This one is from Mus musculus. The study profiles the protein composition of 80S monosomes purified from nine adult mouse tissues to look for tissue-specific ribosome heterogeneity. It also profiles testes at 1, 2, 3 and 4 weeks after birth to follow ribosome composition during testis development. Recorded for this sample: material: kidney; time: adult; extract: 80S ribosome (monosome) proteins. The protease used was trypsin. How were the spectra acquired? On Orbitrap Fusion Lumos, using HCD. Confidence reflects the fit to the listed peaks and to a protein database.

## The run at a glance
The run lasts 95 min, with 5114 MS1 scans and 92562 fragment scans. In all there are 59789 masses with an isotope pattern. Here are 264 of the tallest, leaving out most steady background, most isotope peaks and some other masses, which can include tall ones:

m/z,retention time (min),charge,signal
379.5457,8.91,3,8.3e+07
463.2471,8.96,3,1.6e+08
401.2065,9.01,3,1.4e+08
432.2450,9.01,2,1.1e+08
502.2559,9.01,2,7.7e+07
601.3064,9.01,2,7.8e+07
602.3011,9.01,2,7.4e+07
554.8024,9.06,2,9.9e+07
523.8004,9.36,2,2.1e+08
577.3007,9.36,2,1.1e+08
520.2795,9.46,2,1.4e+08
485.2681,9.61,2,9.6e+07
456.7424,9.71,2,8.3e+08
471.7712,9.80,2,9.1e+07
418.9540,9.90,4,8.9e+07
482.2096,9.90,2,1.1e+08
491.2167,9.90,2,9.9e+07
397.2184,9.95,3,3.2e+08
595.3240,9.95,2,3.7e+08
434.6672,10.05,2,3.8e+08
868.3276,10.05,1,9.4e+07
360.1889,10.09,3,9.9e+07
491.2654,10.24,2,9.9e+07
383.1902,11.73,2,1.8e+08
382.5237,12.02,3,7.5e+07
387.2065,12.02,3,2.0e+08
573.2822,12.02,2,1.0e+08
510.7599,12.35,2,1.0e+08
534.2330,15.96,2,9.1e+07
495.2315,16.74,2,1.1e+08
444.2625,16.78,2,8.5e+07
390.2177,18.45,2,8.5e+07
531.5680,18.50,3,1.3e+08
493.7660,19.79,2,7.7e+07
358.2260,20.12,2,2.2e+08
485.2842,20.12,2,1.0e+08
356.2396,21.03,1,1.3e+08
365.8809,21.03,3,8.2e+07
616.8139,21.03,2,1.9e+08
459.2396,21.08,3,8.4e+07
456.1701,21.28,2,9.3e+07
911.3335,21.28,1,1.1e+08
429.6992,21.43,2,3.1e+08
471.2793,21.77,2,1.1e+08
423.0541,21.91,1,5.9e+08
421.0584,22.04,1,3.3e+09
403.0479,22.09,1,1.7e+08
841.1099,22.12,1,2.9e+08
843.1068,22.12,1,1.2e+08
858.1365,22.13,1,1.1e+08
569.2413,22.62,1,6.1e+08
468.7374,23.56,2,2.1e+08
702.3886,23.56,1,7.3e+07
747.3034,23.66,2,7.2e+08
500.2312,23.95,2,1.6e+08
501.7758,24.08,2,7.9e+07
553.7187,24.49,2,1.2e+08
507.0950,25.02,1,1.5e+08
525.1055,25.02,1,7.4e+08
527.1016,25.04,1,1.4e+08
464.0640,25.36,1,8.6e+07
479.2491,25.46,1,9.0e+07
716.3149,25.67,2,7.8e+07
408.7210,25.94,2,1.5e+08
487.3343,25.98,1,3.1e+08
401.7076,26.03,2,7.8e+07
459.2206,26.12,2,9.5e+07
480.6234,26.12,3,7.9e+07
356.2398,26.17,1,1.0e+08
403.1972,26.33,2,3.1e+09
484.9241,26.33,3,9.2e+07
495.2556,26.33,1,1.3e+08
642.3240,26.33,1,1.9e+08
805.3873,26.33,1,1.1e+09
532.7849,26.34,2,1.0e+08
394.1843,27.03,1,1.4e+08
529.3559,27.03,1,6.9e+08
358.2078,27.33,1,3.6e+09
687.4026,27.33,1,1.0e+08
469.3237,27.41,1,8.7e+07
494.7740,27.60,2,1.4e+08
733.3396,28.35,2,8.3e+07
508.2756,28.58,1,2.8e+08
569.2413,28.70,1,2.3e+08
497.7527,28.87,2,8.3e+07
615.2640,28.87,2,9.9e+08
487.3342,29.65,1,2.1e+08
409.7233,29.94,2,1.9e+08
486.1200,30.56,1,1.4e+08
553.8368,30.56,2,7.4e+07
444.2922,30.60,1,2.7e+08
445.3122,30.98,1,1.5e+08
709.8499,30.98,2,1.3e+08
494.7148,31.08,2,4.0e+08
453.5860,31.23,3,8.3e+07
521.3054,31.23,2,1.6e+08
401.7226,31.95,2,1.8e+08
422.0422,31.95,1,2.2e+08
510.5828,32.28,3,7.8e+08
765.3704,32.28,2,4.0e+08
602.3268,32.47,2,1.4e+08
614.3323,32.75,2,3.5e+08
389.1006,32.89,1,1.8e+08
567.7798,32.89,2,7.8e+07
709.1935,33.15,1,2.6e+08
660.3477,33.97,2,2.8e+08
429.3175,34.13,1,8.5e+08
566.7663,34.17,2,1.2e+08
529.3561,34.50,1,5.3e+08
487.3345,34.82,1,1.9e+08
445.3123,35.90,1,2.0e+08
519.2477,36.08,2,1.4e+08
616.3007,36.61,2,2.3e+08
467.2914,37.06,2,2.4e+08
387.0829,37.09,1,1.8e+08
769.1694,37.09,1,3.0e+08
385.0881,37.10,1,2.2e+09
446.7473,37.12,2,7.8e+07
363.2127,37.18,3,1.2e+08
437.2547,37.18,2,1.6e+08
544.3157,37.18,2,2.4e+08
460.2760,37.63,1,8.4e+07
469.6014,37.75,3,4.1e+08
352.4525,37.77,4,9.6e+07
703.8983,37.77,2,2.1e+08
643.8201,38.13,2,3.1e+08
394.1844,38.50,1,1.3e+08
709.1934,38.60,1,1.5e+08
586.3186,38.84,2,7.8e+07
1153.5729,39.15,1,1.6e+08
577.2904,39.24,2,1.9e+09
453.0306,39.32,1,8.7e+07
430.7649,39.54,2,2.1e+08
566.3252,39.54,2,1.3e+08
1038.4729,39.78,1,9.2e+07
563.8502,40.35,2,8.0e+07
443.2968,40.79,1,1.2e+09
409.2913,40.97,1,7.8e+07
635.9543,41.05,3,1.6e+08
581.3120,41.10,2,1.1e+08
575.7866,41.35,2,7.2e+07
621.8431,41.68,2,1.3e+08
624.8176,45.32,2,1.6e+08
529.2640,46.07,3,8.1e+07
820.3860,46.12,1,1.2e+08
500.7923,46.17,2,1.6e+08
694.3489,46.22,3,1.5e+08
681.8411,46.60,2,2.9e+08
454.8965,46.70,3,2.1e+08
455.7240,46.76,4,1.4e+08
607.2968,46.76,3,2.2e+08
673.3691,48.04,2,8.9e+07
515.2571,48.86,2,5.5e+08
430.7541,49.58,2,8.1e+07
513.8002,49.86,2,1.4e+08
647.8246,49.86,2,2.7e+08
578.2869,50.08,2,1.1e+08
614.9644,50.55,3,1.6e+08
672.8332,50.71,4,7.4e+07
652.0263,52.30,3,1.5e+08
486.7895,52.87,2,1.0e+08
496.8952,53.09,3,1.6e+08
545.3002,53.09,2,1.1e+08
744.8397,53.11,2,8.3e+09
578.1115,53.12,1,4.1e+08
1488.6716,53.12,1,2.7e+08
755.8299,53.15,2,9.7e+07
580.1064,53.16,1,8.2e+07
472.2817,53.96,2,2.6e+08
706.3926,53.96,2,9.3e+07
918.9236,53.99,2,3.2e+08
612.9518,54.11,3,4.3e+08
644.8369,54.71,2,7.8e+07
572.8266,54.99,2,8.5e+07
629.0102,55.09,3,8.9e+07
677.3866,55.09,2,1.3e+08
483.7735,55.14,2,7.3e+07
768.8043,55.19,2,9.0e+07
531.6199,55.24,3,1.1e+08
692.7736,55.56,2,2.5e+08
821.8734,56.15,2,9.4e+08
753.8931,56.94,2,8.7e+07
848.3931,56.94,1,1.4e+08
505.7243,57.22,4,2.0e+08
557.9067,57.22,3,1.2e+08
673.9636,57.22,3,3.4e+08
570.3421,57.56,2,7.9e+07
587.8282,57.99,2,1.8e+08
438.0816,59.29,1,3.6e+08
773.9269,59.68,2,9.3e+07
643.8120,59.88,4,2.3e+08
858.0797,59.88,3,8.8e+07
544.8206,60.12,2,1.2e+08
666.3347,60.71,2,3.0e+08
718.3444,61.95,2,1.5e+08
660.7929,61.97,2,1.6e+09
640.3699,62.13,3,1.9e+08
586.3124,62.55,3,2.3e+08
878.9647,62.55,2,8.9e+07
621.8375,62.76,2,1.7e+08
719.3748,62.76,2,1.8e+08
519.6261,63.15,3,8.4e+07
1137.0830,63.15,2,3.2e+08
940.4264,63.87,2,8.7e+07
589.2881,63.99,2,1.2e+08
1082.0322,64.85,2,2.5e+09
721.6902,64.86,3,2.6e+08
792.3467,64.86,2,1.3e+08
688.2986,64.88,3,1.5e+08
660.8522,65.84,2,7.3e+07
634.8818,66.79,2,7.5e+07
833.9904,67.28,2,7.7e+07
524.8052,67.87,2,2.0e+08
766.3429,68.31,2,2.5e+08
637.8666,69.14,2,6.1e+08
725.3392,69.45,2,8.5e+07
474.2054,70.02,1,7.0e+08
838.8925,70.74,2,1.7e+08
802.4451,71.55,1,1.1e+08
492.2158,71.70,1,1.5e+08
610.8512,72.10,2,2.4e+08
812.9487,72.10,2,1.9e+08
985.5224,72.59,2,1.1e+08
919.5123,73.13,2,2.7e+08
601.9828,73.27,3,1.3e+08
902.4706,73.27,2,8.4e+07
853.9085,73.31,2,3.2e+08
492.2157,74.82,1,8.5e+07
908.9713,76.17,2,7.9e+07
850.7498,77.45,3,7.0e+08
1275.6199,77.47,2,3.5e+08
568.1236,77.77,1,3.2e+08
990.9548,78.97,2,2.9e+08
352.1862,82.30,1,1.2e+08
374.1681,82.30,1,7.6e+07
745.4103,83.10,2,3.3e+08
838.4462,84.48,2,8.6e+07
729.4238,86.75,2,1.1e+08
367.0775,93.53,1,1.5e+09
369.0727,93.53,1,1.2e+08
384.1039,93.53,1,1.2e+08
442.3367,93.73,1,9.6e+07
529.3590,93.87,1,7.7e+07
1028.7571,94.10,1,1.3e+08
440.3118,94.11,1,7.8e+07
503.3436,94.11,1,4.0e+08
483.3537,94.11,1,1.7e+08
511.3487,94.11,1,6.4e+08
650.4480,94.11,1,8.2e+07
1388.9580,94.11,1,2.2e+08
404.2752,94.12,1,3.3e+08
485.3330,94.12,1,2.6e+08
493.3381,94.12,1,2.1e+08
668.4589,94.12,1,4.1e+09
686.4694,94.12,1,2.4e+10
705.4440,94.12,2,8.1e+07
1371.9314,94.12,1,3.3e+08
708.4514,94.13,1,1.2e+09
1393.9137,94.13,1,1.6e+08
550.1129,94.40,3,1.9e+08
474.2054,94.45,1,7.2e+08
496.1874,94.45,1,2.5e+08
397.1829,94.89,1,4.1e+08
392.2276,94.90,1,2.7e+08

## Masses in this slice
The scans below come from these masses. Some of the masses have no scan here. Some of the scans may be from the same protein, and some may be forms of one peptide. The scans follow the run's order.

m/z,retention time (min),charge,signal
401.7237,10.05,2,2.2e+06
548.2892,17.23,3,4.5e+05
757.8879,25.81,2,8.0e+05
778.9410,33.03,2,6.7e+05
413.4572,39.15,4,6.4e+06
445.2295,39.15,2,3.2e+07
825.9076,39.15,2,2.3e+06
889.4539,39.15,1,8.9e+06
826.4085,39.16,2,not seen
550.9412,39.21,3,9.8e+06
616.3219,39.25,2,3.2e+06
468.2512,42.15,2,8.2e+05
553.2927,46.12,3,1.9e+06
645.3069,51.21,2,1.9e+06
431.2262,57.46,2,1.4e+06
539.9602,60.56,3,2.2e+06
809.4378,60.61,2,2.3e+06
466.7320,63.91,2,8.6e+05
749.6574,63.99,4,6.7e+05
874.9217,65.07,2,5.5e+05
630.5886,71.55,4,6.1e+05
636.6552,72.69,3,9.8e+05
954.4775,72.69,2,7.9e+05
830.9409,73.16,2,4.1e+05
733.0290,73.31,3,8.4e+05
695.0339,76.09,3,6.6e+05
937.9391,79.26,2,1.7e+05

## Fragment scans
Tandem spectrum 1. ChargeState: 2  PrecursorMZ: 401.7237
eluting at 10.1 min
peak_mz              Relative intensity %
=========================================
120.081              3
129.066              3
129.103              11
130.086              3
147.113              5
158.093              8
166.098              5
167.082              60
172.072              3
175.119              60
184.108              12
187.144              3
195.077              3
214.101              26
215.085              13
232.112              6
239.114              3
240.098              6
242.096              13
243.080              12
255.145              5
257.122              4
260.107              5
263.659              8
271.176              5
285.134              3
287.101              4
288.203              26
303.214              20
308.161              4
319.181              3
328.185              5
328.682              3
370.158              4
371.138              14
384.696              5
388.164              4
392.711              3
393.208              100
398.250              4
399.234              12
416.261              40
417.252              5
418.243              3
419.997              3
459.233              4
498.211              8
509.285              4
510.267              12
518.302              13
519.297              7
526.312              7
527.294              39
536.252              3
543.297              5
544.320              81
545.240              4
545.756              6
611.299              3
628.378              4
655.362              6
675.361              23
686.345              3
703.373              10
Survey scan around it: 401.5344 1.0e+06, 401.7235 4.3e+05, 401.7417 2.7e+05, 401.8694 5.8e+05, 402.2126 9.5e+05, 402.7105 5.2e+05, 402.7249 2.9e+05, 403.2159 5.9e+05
First choice: VTADQLR, 20%; alternatively VGK[Carbamyl]AEQK, 20%; alternatively something else, 60%
The evidence is split between these peptides.
Assignments (first sequence): parent-NH3 2+ 393.208, y1 175.119, y3 416.261, y2 288.203, y3-NH3 399.234, y6 703.373, b5-NH3 498.211, y1-NH3 158.093, y2-NH3 271.176, y3-H2O 398.250, b6-NH3 611.299, y6-NH3 686.345

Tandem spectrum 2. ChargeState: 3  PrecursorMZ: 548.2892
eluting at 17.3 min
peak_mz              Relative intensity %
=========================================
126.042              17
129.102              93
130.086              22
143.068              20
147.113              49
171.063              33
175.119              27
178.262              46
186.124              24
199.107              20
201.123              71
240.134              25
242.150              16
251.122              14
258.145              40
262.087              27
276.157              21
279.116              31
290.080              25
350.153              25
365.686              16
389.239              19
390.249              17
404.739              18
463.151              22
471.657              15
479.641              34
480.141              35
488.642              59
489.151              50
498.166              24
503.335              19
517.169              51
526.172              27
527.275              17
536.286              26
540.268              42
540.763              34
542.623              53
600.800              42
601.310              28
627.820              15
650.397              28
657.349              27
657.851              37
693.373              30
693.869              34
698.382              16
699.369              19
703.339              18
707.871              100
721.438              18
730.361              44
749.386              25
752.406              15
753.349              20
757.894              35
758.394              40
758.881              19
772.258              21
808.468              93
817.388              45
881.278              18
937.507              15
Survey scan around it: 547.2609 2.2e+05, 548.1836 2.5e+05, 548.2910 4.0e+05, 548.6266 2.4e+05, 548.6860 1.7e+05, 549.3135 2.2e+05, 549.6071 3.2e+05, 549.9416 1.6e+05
First choice: KELQAAGKSPEDLEK, 90%
From: Glucose-6-phosphate isomerase (Gpi, P06745)
Assignments: y1-H2O 129.102, b8-H2O 808.468, parent-NH3 3+ 542.623, y1 147.113, y7 817.388, y6 730.361, y14 2+ 13C 758.394, b2 258.145, y14 2+ 757.894, y13 2+ 13C 693.869, y13 2+ 693.373, y14-NH3 2+ 749.386, b2-H2O 240.134, y1-NH3 130.086, y2 276.157, y3 389.239, b8-H2O 2+ 404.739, y6 2+ 365.686, b7 698.382, b12 2+ 627.820
Apparently also in the isolation window: C[Carbamidomethyl]ESAFLSKR, 2+, precursor 549.27. Ions: y1 175.119, b2 290.080, y3 390.249, y5 650.397, y6 721.438, y8 937.507

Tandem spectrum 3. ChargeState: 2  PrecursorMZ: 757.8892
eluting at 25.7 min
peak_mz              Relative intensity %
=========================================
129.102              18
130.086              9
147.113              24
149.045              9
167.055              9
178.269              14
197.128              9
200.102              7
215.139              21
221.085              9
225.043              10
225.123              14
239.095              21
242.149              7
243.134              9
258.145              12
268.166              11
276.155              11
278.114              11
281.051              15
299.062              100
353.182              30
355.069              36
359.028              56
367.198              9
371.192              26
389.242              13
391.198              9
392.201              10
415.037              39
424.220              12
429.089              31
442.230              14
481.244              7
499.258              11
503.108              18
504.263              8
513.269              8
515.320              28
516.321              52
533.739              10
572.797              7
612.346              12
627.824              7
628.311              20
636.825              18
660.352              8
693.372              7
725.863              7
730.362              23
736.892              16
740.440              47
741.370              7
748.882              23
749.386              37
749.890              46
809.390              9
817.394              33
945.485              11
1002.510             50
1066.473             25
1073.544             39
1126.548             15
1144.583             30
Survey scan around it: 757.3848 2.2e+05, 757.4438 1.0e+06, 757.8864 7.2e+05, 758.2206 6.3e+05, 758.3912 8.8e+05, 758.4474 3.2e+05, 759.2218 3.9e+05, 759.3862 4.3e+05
Against scan 2, the neutral mass is about 128.08 Da lighter. Shared peaks include that scan's y1, y2, y3, y6, y7 and y13 2+.
First choice: ELQAAGKSPEDLEK, 99%
From: Glucose-6-phosphate isomerase (Gpi, P06745)
Assignments: y9 1002.510, parent-H2O 2+ 13C2 749.890, y10 1073.544, parent-H2O 2+ 13C 749.386, y7 817.394, y11 1144.583, b3-H2O 353.182, b3 371.192, y1 147.113, parent-H2O 2+ 748.882, y6 730.362, a2 215.139, y12-NH3 2+ 628.311, y1-H2O 129.102, y12 2+ 636.825, b11 1126.548, b4 442.230, b2-H2O 225.123, y3 389.242, y2-H2O 258.145, b4-H2O 424.220, y2 276.155, y8 945.485, b2 243.134, y1-NH3 130.086, b5 513.269, y4 504.263, y12-H2O 2+ 627.824, y11 2+ 572.797, y13 2+ 693.372, LQ internal 242.149, QA internal 200.102

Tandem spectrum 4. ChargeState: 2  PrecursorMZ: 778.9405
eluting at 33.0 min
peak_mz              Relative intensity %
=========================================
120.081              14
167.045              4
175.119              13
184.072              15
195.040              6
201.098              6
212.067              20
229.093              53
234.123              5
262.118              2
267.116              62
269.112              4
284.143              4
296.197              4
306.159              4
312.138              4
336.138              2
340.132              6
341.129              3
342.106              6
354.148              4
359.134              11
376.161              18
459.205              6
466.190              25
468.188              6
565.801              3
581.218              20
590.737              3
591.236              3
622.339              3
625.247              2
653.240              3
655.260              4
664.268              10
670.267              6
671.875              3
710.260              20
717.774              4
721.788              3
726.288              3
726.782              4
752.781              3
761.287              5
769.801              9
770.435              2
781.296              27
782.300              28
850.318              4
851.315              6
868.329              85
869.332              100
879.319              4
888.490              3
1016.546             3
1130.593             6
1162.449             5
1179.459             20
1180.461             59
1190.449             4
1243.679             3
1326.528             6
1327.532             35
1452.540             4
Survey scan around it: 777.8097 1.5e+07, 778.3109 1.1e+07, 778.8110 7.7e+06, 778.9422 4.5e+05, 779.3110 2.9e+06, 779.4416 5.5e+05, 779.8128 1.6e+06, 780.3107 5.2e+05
First choice: LTVINQTQKENLR, 85%; alternatively something else, 15%
From: Large ribosomal subunit protein uL29 (Rpl35, Q6ZWV7)
Assignments: y1 175.119, y9 1130.593, b3-H2O 296.197, y10 1243.679, y7 888.490, y8 1016.546, y11 2+ 671.875, y9 2+ 565.801, y10 2+ 622.339, b7 770.435

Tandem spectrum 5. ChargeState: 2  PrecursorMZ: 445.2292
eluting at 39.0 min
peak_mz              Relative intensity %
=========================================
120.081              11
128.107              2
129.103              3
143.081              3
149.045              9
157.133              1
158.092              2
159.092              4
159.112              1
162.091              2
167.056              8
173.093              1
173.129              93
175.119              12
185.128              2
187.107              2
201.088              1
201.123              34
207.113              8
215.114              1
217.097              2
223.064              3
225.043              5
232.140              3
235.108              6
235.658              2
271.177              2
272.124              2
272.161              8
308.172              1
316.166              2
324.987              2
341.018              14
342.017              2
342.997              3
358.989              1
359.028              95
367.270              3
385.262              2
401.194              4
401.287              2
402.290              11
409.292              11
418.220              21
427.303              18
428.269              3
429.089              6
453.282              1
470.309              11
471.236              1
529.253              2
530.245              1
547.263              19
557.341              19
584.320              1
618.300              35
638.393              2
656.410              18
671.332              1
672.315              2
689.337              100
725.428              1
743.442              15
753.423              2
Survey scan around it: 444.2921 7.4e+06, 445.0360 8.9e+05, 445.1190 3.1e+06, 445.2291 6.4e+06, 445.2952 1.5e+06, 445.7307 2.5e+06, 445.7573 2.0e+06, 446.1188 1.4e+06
First choice: SLAAEWGR, 99%
From: 2,4-dienoyl-CoA reductase [(3E)-enoyl-CoA-producing], mitochondrial (Decr1, Q9CQ62)
Assignments: y6 689.337, a2 173.129, y5 618.300, b2 201.123, y3 418.220, y4 547.263, y1 175.119, b3 272.161, W immonium 159.092, y3-NH3 401.194, y2 232.140, AA internal 143.081, AAE internal 272.124, y1-NH3 158.092, y4-H2O 529.253, y6-NH3 672.315, LA internal 185.128, y6-H2O 671.332, y2-NH3 215.114, LA-CO internal 157.133, AE internal 201.088, AE-CO internal 173.093
Apparently also in the isolation window: FSVSPVVR, 2+, precursor 445.76. Ions: b2 235.108, y4 470.309, y5 557.341, y6 656.410, y7 743.442

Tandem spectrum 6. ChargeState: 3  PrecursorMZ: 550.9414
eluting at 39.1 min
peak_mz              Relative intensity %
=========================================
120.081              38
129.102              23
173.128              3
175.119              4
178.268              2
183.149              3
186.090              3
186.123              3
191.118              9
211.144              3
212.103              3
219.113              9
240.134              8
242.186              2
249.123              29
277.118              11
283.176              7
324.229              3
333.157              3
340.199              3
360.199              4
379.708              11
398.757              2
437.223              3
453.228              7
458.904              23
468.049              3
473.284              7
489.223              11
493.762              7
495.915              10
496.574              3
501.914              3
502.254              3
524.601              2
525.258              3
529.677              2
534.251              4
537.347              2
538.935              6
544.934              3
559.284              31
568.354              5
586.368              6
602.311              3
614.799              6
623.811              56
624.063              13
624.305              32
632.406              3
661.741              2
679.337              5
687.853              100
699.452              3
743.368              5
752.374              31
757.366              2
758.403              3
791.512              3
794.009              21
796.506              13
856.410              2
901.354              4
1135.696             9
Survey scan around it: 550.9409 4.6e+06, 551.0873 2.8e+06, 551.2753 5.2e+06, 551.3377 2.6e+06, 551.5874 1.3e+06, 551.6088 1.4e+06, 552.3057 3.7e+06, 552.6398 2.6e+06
First choice: FEKEMIDRIPC[Carbamidomethyl]GR, 99%
From: 2,4-dienoyl-CoA reductase [(3E)-enoyl-CoA-producing], mitochondrial (Decr1, Q9CQ62)
Assignments: y11 2+ 687.853, y10 2+ 623.811, F immonium 120.081, y12 2+ 752.374, y9 2+ 559.284, a2 249.123, y11 3+ 458.904, b2 277.118, y6 2+ 379.708, y4 489.223, y8 2+ 493.762, y10-H2O 2+ 614.799, y11-NH3 2+ 679.337, y12-H2O 2+ 743.368, b4 534.251, y1 175.119, y7 2+ 437.223, y5 602.311, IP internal 211.144, parent-H2O 3+ 544.934, y6 758.403, b8 2+ 525.258, IP-CO internal 183.149, b5 2+ 333.157, y7-NH3 856.410
Apparently also in the isolation window: FANPGKPILKPNKPLILANR, 4+, precursor 551.09. Ions: b2 219.113, y3 360.199, y4 473.284, y5 586.368, y6 699.452, y7 796.506, y10 1135.696

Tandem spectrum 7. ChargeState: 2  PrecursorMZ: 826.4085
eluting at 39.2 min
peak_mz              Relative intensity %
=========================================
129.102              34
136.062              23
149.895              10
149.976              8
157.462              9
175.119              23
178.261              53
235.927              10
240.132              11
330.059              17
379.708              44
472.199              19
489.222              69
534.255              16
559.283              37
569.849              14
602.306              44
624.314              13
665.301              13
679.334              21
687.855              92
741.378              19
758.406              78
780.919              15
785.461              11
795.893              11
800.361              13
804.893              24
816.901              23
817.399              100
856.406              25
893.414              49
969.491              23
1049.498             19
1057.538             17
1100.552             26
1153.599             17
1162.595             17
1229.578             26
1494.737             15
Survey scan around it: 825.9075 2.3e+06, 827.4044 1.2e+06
First choice: FEKEMIDRIPC[Carbamidomethyl]GR picked at isotope +1, 99%
From: 2,4-dienoyl-CoA reductase [(3E)-enoyl-CoA-producing], mitochondrial (Decr1, Q9CQ62)
Assignments: parent-NH3 2+ 817.399, y11 2+ 687.855, y6 758.406, y4 489.222, b7 893.414, y5 602.306, y6 2+ 379.708, y9 2+ 559.283, y10-NH3 1229.578, y7-NH3 856.406, y8-NH3 969.491, parent-H2O 2+ 816.901, y1 175.119, y11-NH3 2+ 679.334, y4-NH3 472.199, b8 1049.498, y6-NH3 741.378, b9 1162.595, b4 534.255, b5 665.301

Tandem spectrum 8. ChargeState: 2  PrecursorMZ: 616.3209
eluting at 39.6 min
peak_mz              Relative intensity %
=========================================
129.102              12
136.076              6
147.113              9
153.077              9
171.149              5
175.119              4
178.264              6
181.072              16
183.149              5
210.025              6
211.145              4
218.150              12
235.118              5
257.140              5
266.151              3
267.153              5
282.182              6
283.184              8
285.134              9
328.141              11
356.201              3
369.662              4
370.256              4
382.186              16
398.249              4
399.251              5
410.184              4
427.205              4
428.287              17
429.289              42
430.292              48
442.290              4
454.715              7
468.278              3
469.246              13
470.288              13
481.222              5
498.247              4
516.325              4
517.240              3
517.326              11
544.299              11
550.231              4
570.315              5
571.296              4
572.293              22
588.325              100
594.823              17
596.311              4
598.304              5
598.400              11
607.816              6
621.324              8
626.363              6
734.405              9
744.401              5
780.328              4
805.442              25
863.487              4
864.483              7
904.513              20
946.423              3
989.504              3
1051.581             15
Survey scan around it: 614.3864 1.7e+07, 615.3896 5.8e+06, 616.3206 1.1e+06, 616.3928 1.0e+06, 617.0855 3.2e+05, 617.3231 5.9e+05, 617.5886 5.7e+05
First choice: [Carbamyl]-HFVALSTNTAK, 90%
From: Glucose-6-phosphate isomerase (Gpi, P06745)
Assignments: y8 805.442, y9 904.513, b1 181.072, y10 1051.581, y1-H2O 129.102, y2 218.150, b2 328.141, y1 147.113, y7 734.405, a1 153.077, y6 621.324, parent-NH3 2+ 607.816, b4 498.247, b3 427.205

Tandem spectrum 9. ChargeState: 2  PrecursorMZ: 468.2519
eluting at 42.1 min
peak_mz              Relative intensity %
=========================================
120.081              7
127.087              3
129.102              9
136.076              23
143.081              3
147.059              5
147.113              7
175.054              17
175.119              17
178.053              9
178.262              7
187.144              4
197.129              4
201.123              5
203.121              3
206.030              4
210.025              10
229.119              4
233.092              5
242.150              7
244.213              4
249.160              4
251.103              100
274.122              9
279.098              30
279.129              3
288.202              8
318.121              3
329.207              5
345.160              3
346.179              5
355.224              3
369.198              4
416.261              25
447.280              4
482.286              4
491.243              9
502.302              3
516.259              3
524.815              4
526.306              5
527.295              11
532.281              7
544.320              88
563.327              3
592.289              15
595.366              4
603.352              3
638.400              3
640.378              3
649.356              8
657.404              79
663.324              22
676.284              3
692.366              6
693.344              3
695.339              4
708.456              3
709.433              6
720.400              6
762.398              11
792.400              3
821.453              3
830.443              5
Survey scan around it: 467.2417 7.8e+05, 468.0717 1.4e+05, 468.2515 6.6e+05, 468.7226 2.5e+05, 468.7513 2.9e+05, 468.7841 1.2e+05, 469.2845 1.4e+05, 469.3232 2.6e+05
First choice: DYIQQLR, 99%
From: Large ribosomal subunit protein uL22m (Mrpl22, Q8BU88)
Assignments: a2 251.103, y4 544.320, y5 657.404, b2 279.098, y3 416.261, Y immonium 136.076, y1 175.119, y4-NH3 527.295, y2 288.202, IQ internal 242.150, y5 2+ 329.207, y4-H2O 526.306, y5-NH3 640.378

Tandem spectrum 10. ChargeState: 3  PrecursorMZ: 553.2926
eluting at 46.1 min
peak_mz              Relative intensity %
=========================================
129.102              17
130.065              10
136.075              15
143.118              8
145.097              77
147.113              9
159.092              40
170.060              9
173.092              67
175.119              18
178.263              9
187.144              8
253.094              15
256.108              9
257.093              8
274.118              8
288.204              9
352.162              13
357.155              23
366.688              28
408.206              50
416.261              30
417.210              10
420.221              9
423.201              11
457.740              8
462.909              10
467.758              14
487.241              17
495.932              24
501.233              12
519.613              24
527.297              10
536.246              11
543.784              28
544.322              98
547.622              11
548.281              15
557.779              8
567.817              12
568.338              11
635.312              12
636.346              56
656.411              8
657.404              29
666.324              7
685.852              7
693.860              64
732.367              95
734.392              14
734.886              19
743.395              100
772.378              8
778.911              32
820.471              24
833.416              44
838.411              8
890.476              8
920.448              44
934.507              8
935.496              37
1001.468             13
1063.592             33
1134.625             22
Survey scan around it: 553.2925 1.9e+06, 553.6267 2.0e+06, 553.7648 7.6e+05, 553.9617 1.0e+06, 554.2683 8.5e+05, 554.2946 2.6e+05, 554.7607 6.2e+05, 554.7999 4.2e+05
Relative to scan 9, the neutral mass is about 722.37 Da heavier. The peaks in common include scan 9's y1, y2, y3, y4 and y5. Shifted by that mass: scan 9's b2 to 1001.468 (b9 here).
First choice: TAVDHAKDYIQQLR, 99%
From: Large ribosomal subunit protein uL22m (Mrpl22, Q8BU88)
Assignments: y12 2+ 743.395, y4 544.322, a2 145.097, b2 173.092, y11 2+ 693.860, y10 2+ 636.346, y7 935.496, y8 1063.592, y13 2+ 778.911, y3 416.261, y5 657.404, y12 3+ 495.932, y6 820.471, y13 3+ 519.613, y9 1134.625, y12-NH3 2+ 734.886, y1 175.119, DH internal 253.094, Y immonium 136.075, y12-H2O 2+ 734.392, b9 1001.468, VDH internal 352.162, b9 2+ 501.233, y9 2+ 567.817, parent-NH3 3+ 547.622, AVDH internal 423.201, y11 3+ 462.909, y4-NH3 527.297, y2 288.204, b10 2+ 557.779, b8 838.411
Apparently also in the isolation window: WSTPSGASWK, 2+, precursor 553.77. Ions: y1 147.113, b2 274.118, y3 420.221, y5 548.281, y6 635.312, y7 732.367, y8 833.416, y9 920.448

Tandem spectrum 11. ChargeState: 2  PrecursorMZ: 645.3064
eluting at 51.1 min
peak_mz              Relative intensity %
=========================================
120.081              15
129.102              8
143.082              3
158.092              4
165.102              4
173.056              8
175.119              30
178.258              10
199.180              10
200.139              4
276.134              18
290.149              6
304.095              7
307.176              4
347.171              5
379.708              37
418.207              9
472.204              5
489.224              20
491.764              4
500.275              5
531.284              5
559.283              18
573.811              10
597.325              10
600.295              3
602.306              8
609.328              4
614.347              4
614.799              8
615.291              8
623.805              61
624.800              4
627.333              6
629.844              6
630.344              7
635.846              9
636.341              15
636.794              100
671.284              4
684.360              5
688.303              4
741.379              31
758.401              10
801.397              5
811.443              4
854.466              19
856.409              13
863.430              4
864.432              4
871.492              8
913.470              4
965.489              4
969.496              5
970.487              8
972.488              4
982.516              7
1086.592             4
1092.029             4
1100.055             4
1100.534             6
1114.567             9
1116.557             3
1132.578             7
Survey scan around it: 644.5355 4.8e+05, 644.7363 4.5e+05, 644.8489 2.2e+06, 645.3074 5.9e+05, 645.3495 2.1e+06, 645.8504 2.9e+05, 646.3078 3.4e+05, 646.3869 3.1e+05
Compared with scan 6, the neutral mass is about 361.20 Da lighter. The peaks in common include scan 6's y1, y4, y5, y6, y6 2+ and y9 2+.
First choice: [Carbamyl]-EMIDRIPC[Carbamidomethyl]GR, 90%
From: 2,4-dienoyl-CoA reductase [(3E)-enoyl-CoA-producing], mitochondrial (Decr1, Q9CQ62)
Assignments: parent-NH3 2+ 636.794, y6 2+ 379.708, y6-NH3 741.379, y1 175.119, y4 489.224, y9 2+ 559.283, y7-NH3 856.409, y6 758.401, y5 602.306, b1 173.056, b2 304.095, y9-NH3 1100.534, y8-NH3 969.496, b6 801.397, b5-NH3 671.284, y1-NH3 158.092, b5 688.303

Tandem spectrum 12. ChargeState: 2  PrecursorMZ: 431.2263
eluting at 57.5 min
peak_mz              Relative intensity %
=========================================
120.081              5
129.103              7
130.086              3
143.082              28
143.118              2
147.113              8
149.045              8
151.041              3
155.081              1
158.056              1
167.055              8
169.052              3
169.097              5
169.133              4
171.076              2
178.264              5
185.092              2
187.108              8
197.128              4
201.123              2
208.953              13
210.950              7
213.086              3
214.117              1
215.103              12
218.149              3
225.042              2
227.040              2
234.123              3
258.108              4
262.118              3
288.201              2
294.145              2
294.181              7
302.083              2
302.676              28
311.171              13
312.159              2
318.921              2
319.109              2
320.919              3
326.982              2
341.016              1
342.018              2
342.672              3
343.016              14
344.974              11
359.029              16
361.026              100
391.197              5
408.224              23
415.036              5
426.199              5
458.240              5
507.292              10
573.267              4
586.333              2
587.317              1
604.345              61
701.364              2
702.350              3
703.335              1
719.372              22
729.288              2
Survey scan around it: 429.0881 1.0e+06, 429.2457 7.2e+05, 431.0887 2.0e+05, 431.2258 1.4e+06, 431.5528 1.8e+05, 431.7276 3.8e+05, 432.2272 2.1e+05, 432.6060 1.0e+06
First choice: no reliable match

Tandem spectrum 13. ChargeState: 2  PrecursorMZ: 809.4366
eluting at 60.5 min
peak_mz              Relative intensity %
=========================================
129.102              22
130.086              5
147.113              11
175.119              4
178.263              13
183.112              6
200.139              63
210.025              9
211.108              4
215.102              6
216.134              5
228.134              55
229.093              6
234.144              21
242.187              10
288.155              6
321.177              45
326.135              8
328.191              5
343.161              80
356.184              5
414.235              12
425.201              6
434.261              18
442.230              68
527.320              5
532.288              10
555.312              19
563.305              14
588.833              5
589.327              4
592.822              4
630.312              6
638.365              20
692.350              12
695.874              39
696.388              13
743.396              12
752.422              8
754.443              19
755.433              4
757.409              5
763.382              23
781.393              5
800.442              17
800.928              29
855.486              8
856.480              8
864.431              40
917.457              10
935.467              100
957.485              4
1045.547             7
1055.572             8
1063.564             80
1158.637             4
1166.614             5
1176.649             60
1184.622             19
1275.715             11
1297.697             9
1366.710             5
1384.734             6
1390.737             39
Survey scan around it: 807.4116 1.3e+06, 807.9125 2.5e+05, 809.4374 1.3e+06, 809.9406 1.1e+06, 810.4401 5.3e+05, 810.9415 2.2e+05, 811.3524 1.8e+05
First choice: NIDVLKATAEEISSK, 99%
From: 2,4-dienoyl-CoA reductase [(3E)-enoyl-CoA-producing], mitochondrial (Decr1, Q9CQ62)
Assignments: y9 935.467, y10 1063.564, b3 343.161, b4 442.230, a2 200.139, y11 1176.649, b2 228.134, y3 321.177, y8 864.431, y13 1390.737, y13 2+ 695.874, parent-NH3 2+ 800.928, y7 763.382, y1-H2O 129.102, y2 234.144, y12 2+ 638.365, b7 754.443, b5 555.312, b11 1184.622, y4 434.261, parent-H2O 2+ 800.442, y5 563.305, y6 692.350, a4 414.235, y1 147.113, y12 1275.715, y9-H2O 917.457, y10 2+ 532.288, LK internal 242.187, b12 1297.697, b3-NH3 326.135, b10 1055.572, y14 2+ 752.422, b8 855.486, y10-H2O 1045.547, b13 1384.734, DV internal 215.102, ISS internal 288.155, b4-NH3 425.201, y1-NH3 130.086, a5 527.320, y2-H2O 216.134, b13-H2O 1366.710, b11-H2O 1166.614, y11 2+ 588.833, b2-NH3 211.108, y11-H2O 1158.637

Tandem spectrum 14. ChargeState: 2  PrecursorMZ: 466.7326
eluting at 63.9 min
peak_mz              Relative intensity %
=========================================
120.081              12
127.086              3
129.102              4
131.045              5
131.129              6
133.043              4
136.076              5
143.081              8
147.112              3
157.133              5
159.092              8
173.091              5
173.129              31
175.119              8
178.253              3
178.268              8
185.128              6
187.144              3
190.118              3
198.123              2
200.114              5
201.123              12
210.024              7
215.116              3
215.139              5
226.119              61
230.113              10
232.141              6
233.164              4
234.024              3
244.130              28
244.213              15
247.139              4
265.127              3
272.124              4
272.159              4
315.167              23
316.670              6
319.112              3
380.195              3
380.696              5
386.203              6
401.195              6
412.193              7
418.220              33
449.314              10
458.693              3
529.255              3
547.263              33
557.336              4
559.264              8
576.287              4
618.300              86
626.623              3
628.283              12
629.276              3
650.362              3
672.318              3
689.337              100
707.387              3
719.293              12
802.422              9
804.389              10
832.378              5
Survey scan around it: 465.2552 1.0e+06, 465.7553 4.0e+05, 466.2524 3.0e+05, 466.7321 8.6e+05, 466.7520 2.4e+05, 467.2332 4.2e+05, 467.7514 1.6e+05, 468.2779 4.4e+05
Against scan 5, this peptide measures about 43.01 Da heavier. Recurring here: scan 5's y1, y2, y3, y4, y5 and y6. Moved by the same mass: scan 5's b2 to 244.130, b3 to 315.167.
First choice: [Carbamyl]-SLAAEWGR, 90%
From: 2,4-dienoyl-CoA reductase [(3E)-enoyl-CoA-producing], mitochondrial (Decr1, Q9CQ62)
Assignments: y6 689.337, y5 618.300, b2-H2O 226.119, y3 418.220, y4 547.263, b2 244.130, b3 315.167, y7 802.422, y1 175.119, W immonium 159.092, AA internal 143.081, y2 232.141, y3-NH3 401.195, LA internal 185.128, b4 386.203, b1 131.045, LA-CO internal 157.133, AAE internal 272.124, y2-NH3 215.116, y4-H2O 529.255, y4-H2O 2+ 265.127

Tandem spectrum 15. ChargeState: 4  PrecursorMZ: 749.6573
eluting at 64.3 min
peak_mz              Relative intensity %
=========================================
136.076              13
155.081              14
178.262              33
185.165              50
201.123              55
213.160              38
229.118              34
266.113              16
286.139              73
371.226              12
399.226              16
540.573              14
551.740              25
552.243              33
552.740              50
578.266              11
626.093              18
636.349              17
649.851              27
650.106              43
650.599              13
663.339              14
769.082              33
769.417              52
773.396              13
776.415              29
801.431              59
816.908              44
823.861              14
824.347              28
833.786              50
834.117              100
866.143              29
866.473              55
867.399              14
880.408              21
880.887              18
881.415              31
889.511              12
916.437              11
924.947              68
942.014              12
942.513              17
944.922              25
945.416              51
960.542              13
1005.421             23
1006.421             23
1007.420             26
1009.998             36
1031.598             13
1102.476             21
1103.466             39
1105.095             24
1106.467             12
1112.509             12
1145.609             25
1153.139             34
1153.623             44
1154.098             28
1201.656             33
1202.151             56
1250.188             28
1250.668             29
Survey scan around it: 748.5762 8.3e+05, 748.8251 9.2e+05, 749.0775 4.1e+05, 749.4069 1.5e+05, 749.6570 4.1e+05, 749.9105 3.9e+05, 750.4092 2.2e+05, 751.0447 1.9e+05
First choice: LVEGPPPPPEVPKTAVDHAKDYIQQLR picked at isotope +1, 80%; alternatively something else, 20%
From: Large ribosomal subunit protein uL22m (Mrpl22, Q8BU88), if the peptide is right
Assignments: y22 3+ 13C 834.117, VEG internal 286.139, y21 3+ 801.431, y21 2+ 13C 1202.151, b9-H2O 866.473, b8-H2O 769.417, y22 3+ 833.786, a2 185.165, b2 213.160, y20 2+ 1153.139, y21 2+ 1201.656, y20 3+ 769.082, y23 3+ 866.143, y22 2+ 1250.188, y10 2+ 636.349, y16 2+ 13C 942.513, b4 399.226, Y immonium 136.076, y16 2+ 942.014

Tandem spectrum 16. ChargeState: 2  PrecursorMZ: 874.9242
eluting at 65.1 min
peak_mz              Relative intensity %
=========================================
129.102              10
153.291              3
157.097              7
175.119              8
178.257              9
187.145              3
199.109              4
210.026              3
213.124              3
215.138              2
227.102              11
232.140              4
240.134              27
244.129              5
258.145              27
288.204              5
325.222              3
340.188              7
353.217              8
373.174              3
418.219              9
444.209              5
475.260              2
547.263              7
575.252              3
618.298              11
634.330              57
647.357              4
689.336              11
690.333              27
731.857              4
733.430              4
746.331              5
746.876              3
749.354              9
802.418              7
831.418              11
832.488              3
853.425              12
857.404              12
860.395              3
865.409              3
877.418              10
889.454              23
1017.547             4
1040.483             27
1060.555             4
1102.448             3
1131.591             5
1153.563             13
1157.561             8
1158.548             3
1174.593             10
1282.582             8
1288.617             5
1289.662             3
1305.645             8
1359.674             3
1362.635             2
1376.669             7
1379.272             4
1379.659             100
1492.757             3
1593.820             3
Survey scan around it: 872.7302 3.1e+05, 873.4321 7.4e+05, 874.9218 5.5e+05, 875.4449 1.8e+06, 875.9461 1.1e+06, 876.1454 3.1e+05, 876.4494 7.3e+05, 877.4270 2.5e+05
Against scan 14, the neutral mass is about 816.38 Da heavier. Recurring here: that scan's y1, y2, y3, y4, y5, y6 and y7.
First choice: SGVEAMNK[Carbamyl]SLAAEWGR, 90%
From: 2,4-dienoyl-CoA reductase [(3E)-enoyl-CoA-producing], mitochondrial (Decr1, Q9CQ62)
Assignments: y8 889.454, y6 689.336, y5 618.298, y15 2+ 831.418, y10 1174.593, y3 418.219, y11 1305.645, y1 175.119, y10-NH3 1157.561, y7 802.418, y4 547.263, y12 1376.669, b3 244.129, y11-NH3 1288.617, b5 444.209, y9 1060.555, y2 232.140, b8 860.395, b6 575.252, b4 373.174

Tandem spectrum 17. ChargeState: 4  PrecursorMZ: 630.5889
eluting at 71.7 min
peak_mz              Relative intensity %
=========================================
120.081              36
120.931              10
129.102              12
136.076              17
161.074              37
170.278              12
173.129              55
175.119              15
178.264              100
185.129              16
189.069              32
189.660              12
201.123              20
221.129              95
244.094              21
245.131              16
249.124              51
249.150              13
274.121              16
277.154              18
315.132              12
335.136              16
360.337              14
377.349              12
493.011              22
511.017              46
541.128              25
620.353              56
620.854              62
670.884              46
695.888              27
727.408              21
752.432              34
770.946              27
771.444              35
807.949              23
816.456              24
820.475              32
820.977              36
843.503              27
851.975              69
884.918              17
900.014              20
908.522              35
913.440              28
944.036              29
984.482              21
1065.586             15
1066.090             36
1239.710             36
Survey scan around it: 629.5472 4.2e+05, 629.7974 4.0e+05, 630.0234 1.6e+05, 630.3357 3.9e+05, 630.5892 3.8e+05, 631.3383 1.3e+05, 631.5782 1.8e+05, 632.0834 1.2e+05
First choice: GMSIDQALAQLEFNDKKGAQIIK picked at isotope +1, 90%
From: Large ribosomal subunit protein uL22m (Mrpl22, Q8BU88)
Assignments: y15 2+ 851.975, a2 161.074, F immonium 120.081, y19 2+ 13C 1066.090, y16 2+ 908.522, y13 2+ 752.432, b2 189.069, y17 2+ 944.036, y12 2+ 695.888, y14 2+ 816.456, y14-NH3 2+ 807.949, y16-NH3 2+ 900.014, y19 2+ 1065.586, y1-H2O 129.102, DQA internal 315.132

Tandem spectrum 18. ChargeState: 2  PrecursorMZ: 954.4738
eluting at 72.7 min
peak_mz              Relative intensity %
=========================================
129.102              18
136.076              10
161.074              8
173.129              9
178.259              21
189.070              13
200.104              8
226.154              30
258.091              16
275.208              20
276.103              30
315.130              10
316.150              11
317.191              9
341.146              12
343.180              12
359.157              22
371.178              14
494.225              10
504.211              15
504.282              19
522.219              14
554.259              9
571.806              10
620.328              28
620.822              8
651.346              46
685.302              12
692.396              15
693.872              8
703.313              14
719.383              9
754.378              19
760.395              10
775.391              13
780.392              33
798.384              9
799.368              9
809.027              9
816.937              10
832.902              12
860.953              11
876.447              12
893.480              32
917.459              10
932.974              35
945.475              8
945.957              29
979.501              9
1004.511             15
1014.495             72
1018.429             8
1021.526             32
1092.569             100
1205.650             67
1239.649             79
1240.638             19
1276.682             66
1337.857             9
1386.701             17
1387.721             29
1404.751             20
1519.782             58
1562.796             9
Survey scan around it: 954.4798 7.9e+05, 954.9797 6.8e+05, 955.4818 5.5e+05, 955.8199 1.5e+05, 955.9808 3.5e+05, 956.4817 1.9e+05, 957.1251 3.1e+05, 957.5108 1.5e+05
First choice: GMSIDQALAQLEFNDKK, 90%
From: Large ribosomal subunit protein uL22m (Mrpl22, Q8BU88)
Assignments: y9 1092.569, y10 1205.650, y11 1276.682, y13 1519.782, y5 651.346, y6 780.392, y7 893.480, y8 1021.526, b3 276.103, y12-NH3 1387.721, parent-NH3 2+ 945.957, y12 1404.751, y2 275.208, y4 504.282, y1-H2O 129.102, b3-H2O 258.091, b5 504.211, y8-NH3 1004.511, b7 703.313, b4-H2O 371.178, b2 189.070, b7-H2O 685.302, y7-NH3 876.447, SID internal 316.150, y13 2+ 760.395, DQA internal 315.130, y16-NH3 2+ 917.459, y14 2+ 816.937, b8-NH3 799.368, b8-H2O 798.384, y12-H2O 2+ 693.872, QA internal 200.104, a2 161.074, parent-H2O 2+ 945.475

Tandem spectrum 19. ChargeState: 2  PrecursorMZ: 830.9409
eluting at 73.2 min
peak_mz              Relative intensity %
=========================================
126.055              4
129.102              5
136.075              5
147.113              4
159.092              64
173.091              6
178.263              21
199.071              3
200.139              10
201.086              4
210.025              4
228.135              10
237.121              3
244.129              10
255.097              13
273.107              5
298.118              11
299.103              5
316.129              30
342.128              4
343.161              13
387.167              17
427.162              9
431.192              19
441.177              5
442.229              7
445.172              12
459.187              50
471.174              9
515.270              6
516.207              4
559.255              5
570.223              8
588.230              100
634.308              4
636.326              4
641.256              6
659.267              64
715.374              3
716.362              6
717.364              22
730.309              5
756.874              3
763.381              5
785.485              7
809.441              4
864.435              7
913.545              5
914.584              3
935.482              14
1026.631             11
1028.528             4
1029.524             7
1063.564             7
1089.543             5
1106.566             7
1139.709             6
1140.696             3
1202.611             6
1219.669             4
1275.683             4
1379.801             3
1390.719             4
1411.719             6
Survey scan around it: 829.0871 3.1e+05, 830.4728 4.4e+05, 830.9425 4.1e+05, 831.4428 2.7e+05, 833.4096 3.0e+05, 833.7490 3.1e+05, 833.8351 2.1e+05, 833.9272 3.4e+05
Relative to scan 13, this peptide measures about 43.01 Da heavier. Recurring here: that scan's b2, b3, b4, y1, y7 and y8. Shifted by that mass: that scan's y10 to 1106.566.
First choice: NIDVLK[Carbamyl]ATAEEISSK, 75%; alternatively something else, 25%
From: 2,4-dienoyl-CoA reductase [(3E)-enoyl-CoA-producing], mitochondrial (Decr1, Q9CQ62), if the peptide is right
Assignments: b3 343.161, a2 200.139, b2 228.135, y10 1106.566, b4 442.229, y8 864.435, y11-NH3 1202.611, y10-NH3 1089.543, y7 763.381, y1-H2O 129.102, y1 147.113

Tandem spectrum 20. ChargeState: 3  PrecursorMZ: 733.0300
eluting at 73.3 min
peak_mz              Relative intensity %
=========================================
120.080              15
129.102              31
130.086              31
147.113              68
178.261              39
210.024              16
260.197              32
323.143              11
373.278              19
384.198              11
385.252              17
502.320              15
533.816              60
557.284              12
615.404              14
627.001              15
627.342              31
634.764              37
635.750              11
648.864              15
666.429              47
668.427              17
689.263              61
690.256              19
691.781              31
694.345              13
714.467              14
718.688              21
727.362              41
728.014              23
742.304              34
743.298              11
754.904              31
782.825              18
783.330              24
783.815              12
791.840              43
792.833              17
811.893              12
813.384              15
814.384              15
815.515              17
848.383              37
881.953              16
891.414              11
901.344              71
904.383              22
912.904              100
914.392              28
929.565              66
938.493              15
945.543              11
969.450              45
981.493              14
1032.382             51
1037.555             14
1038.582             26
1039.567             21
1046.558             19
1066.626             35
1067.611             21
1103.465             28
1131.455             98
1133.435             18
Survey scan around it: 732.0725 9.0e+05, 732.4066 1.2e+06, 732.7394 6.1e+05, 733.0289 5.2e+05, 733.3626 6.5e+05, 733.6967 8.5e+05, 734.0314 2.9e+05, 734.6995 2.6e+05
First choice: [Carbamyl]-C[Carbamidomethyl]DVRDPDMVHNTVLELIK, 50%; alternatively something else, 50%
From: 2,4-dienoyl-CoA reductase [(3E)-enoyl-CoA-producing], mitochondrial (Decr1, Q9CQ62), if the peptide is right
Assignments: b15 2+ 912.904, b9 1131.455, b7 901.344, y1 147.113, y8 929.565, b5 689.263, y9 2+ 533.816, b8 1032.382, b16 2+ 969.450, b13 2+ 791.840, parent-NH3 3+ 727.362, b10 2+ 634.764, b14 2+ 848.383, y9 1066.626, b12 2+ 742.304, y2 260.197, y1-NH3 130.086, y1-H2O 129.102, b11 2+ 691.781, y13 2+ 754.904, a9 1103.465, b13-NH3 2+ 783.330, b15-NH3 2+ 904.383, y3 373.278, b13-H2O 2+ 782.825, y7 815.515, y15-NH3 2+ 881.953, y11 2+ 648.864, y4 502.320, y5 615.404, y6 714.467

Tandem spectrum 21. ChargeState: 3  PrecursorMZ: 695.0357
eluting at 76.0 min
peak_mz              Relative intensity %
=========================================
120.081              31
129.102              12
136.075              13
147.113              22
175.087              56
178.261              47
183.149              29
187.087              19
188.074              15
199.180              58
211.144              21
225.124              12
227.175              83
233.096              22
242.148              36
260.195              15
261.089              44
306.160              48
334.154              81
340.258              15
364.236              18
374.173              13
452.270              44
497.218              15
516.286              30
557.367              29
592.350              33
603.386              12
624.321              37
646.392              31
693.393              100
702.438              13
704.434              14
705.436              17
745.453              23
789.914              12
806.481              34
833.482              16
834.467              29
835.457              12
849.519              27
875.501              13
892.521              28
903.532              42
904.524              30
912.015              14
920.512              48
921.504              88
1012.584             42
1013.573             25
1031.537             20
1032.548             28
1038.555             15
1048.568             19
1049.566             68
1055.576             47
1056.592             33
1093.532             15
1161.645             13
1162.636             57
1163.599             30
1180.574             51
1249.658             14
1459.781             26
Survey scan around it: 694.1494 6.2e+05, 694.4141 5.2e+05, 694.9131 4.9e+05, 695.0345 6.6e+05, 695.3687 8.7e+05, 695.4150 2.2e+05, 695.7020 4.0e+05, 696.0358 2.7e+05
First choice: MELLHPLGSDSPITGFLQK, 98%
From: Methylmalonyl-CoA epimerase, mitochondrial (Mcee, Q9D1I5)
Assignments: y6 693.393, b11 1180.574, y8 2+ 452.270, b2 261.089, y8 903.532, b5 624.321, y7 806.481, y5 592.350, F immonium 120.081, PITGF internal 516.286, b7 834.467, y14 1459.781, y1 147.113, a2 233.096, LLH internal 364.236, b10 1093.532, y12 1249.658, y17 2+ 912.015, b3 374.173, y1-H2O 129.102, y15-H2O 2+ 789.914
Apparently also in the isolation window: LLIQSEFPSLLK, 2+, precursor 694.41. Ions: b2 227.175, y2 260.195, b3 340.258, y5 557.367, y6 704.434, y7 833.482, y8 920.512, y9 1048.568

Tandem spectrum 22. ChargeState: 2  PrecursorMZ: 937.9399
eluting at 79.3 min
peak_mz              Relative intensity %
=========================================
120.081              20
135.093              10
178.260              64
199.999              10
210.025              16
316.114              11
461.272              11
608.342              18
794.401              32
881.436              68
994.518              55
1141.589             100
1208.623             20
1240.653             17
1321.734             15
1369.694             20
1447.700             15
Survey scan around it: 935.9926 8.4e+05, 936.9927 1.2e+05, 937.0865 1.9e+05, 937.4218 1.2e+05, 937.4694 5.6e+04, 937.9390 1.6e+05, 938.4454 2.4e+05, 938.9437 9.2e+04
First choice: FDGGEEVFLSGEFNSLK, 99%
From: 2,4-dienoyl-CoA reductase [(3E)-enoyl-CoA-producing], mitochondrial (Decr1, Q9CQ62)
Assignments: y10 1141.589, y8 881.436, y9 994.518, y7 794.401, y12 1369.694, F immonium 120.081, y5 608.342, y11 1240.653, GEE internal 316.114, y4 461.272

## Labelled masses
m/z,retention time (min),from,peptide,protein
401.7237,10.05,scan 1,VTADQLR (only a guess),-
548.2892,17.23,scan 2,KELQAAGKSPEDLEK,Gpi
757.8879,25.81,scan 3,ELQAAGKSPEDLEK,Gpi
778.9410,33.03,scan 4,LTVINQTQKENLR,Rpl35
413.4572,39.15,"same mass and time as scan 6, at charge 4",FEKEMIDRIPC[Carbamidomethyl]GR,Decr1
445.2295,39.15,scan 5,SLAAEWGR,Decr1
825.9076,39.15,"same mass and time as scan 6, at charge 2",FEKEMIDRIPC[Carbamidomethyl]GR,Decr1
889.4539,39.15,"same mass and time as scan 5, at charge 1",SLAAEWGR,Decr1
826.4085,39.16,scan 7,FEKEMIDRIPC[Carbamidomethyl]GR picked at isotope +1,Decr1
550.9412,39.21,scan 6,FEKEMIDRIPC[Carbamidomethyl]GR,Decr1
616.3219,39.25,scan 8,[Carbamyl]-HFVALSTNTAK,Gpi
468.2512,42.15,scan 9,DYIQQLR,Mrpl22
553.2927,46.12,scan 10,TAVDHAKDYIQQLR,Mrpl22
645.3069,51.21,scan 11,[Carbamyl]-EMIDRIPC[Carbamidomethyl]GR,Decr1
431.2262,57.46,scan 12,not assigned,-
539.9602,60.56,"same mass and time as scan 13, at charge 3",NIDVLKATAEEISSK,Decr1
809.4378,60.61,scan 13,NIDVLKATAEEISSK,Decr1
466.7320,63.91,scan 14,[Carbamyl]-SLAAEWGR,Decr1
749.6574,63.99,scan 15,LVEGPPPPPEVPKTAVDHAKDYIQQLR picked at isotope +1 (uncertain),"Mrpl22, if the peptide is right"
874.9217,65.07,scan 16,SGVEAMNK[Carbamyl]SLAAEWGR,Decr1
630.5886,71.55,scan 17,GMSIDQALAQLEFNDKKGAQIIK picked at isotope +1,Mrpl22
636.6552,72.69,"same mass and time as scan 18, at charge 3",GMSIDQALAQLEFNDKK,Mrpl22
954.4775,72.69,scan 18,GMSIDQALAQLEFNDKK,Mrpl22
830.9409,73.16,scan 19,NIDVLK[Carbamyl]ATAEEISSK (uncertain),"Decr1, if the peptide is right"
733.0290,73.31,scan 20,[Carbamyl]-C[Carbamidomethyl]DVRDPDMVHNTVLELIK (uncertain),"Decr1, if the peptide is right"
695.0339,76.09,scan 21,MELLHPLGSDSPITGFLQK,Mcee
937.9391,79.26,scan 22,FDGGEEVFLSGEFNSLK,Decr1

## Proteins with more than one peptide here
- Scans 2, 3 and 8: 3 peptides of Glucose-6-phosphate isomerase (Gpi, P06745). These scans cover residues 242-252 and 447-461 of its 558 residues.
- Scans 5, 6, 7, 11, 13, 14, 16 and 22: 6 peptides of 2,4-dienoyl-CoA reductase [(3E)-enoyl-CoA-producing], mitochondrial (Decr1, Q9CQ62). These scans cover residues 92-106, 215-230, 258-270 and 299-315 of its 335 residues. Scans 19 and 20 may belong here too.
- Scans 9, 10, 17 and 18: 4 peptides of Large ribosomal subunit protein uL22m (Mrpl22, Q8BU88). These scans cover residues 90-112 and 185-198 of its 206 residues. Scan 15 may belong here too.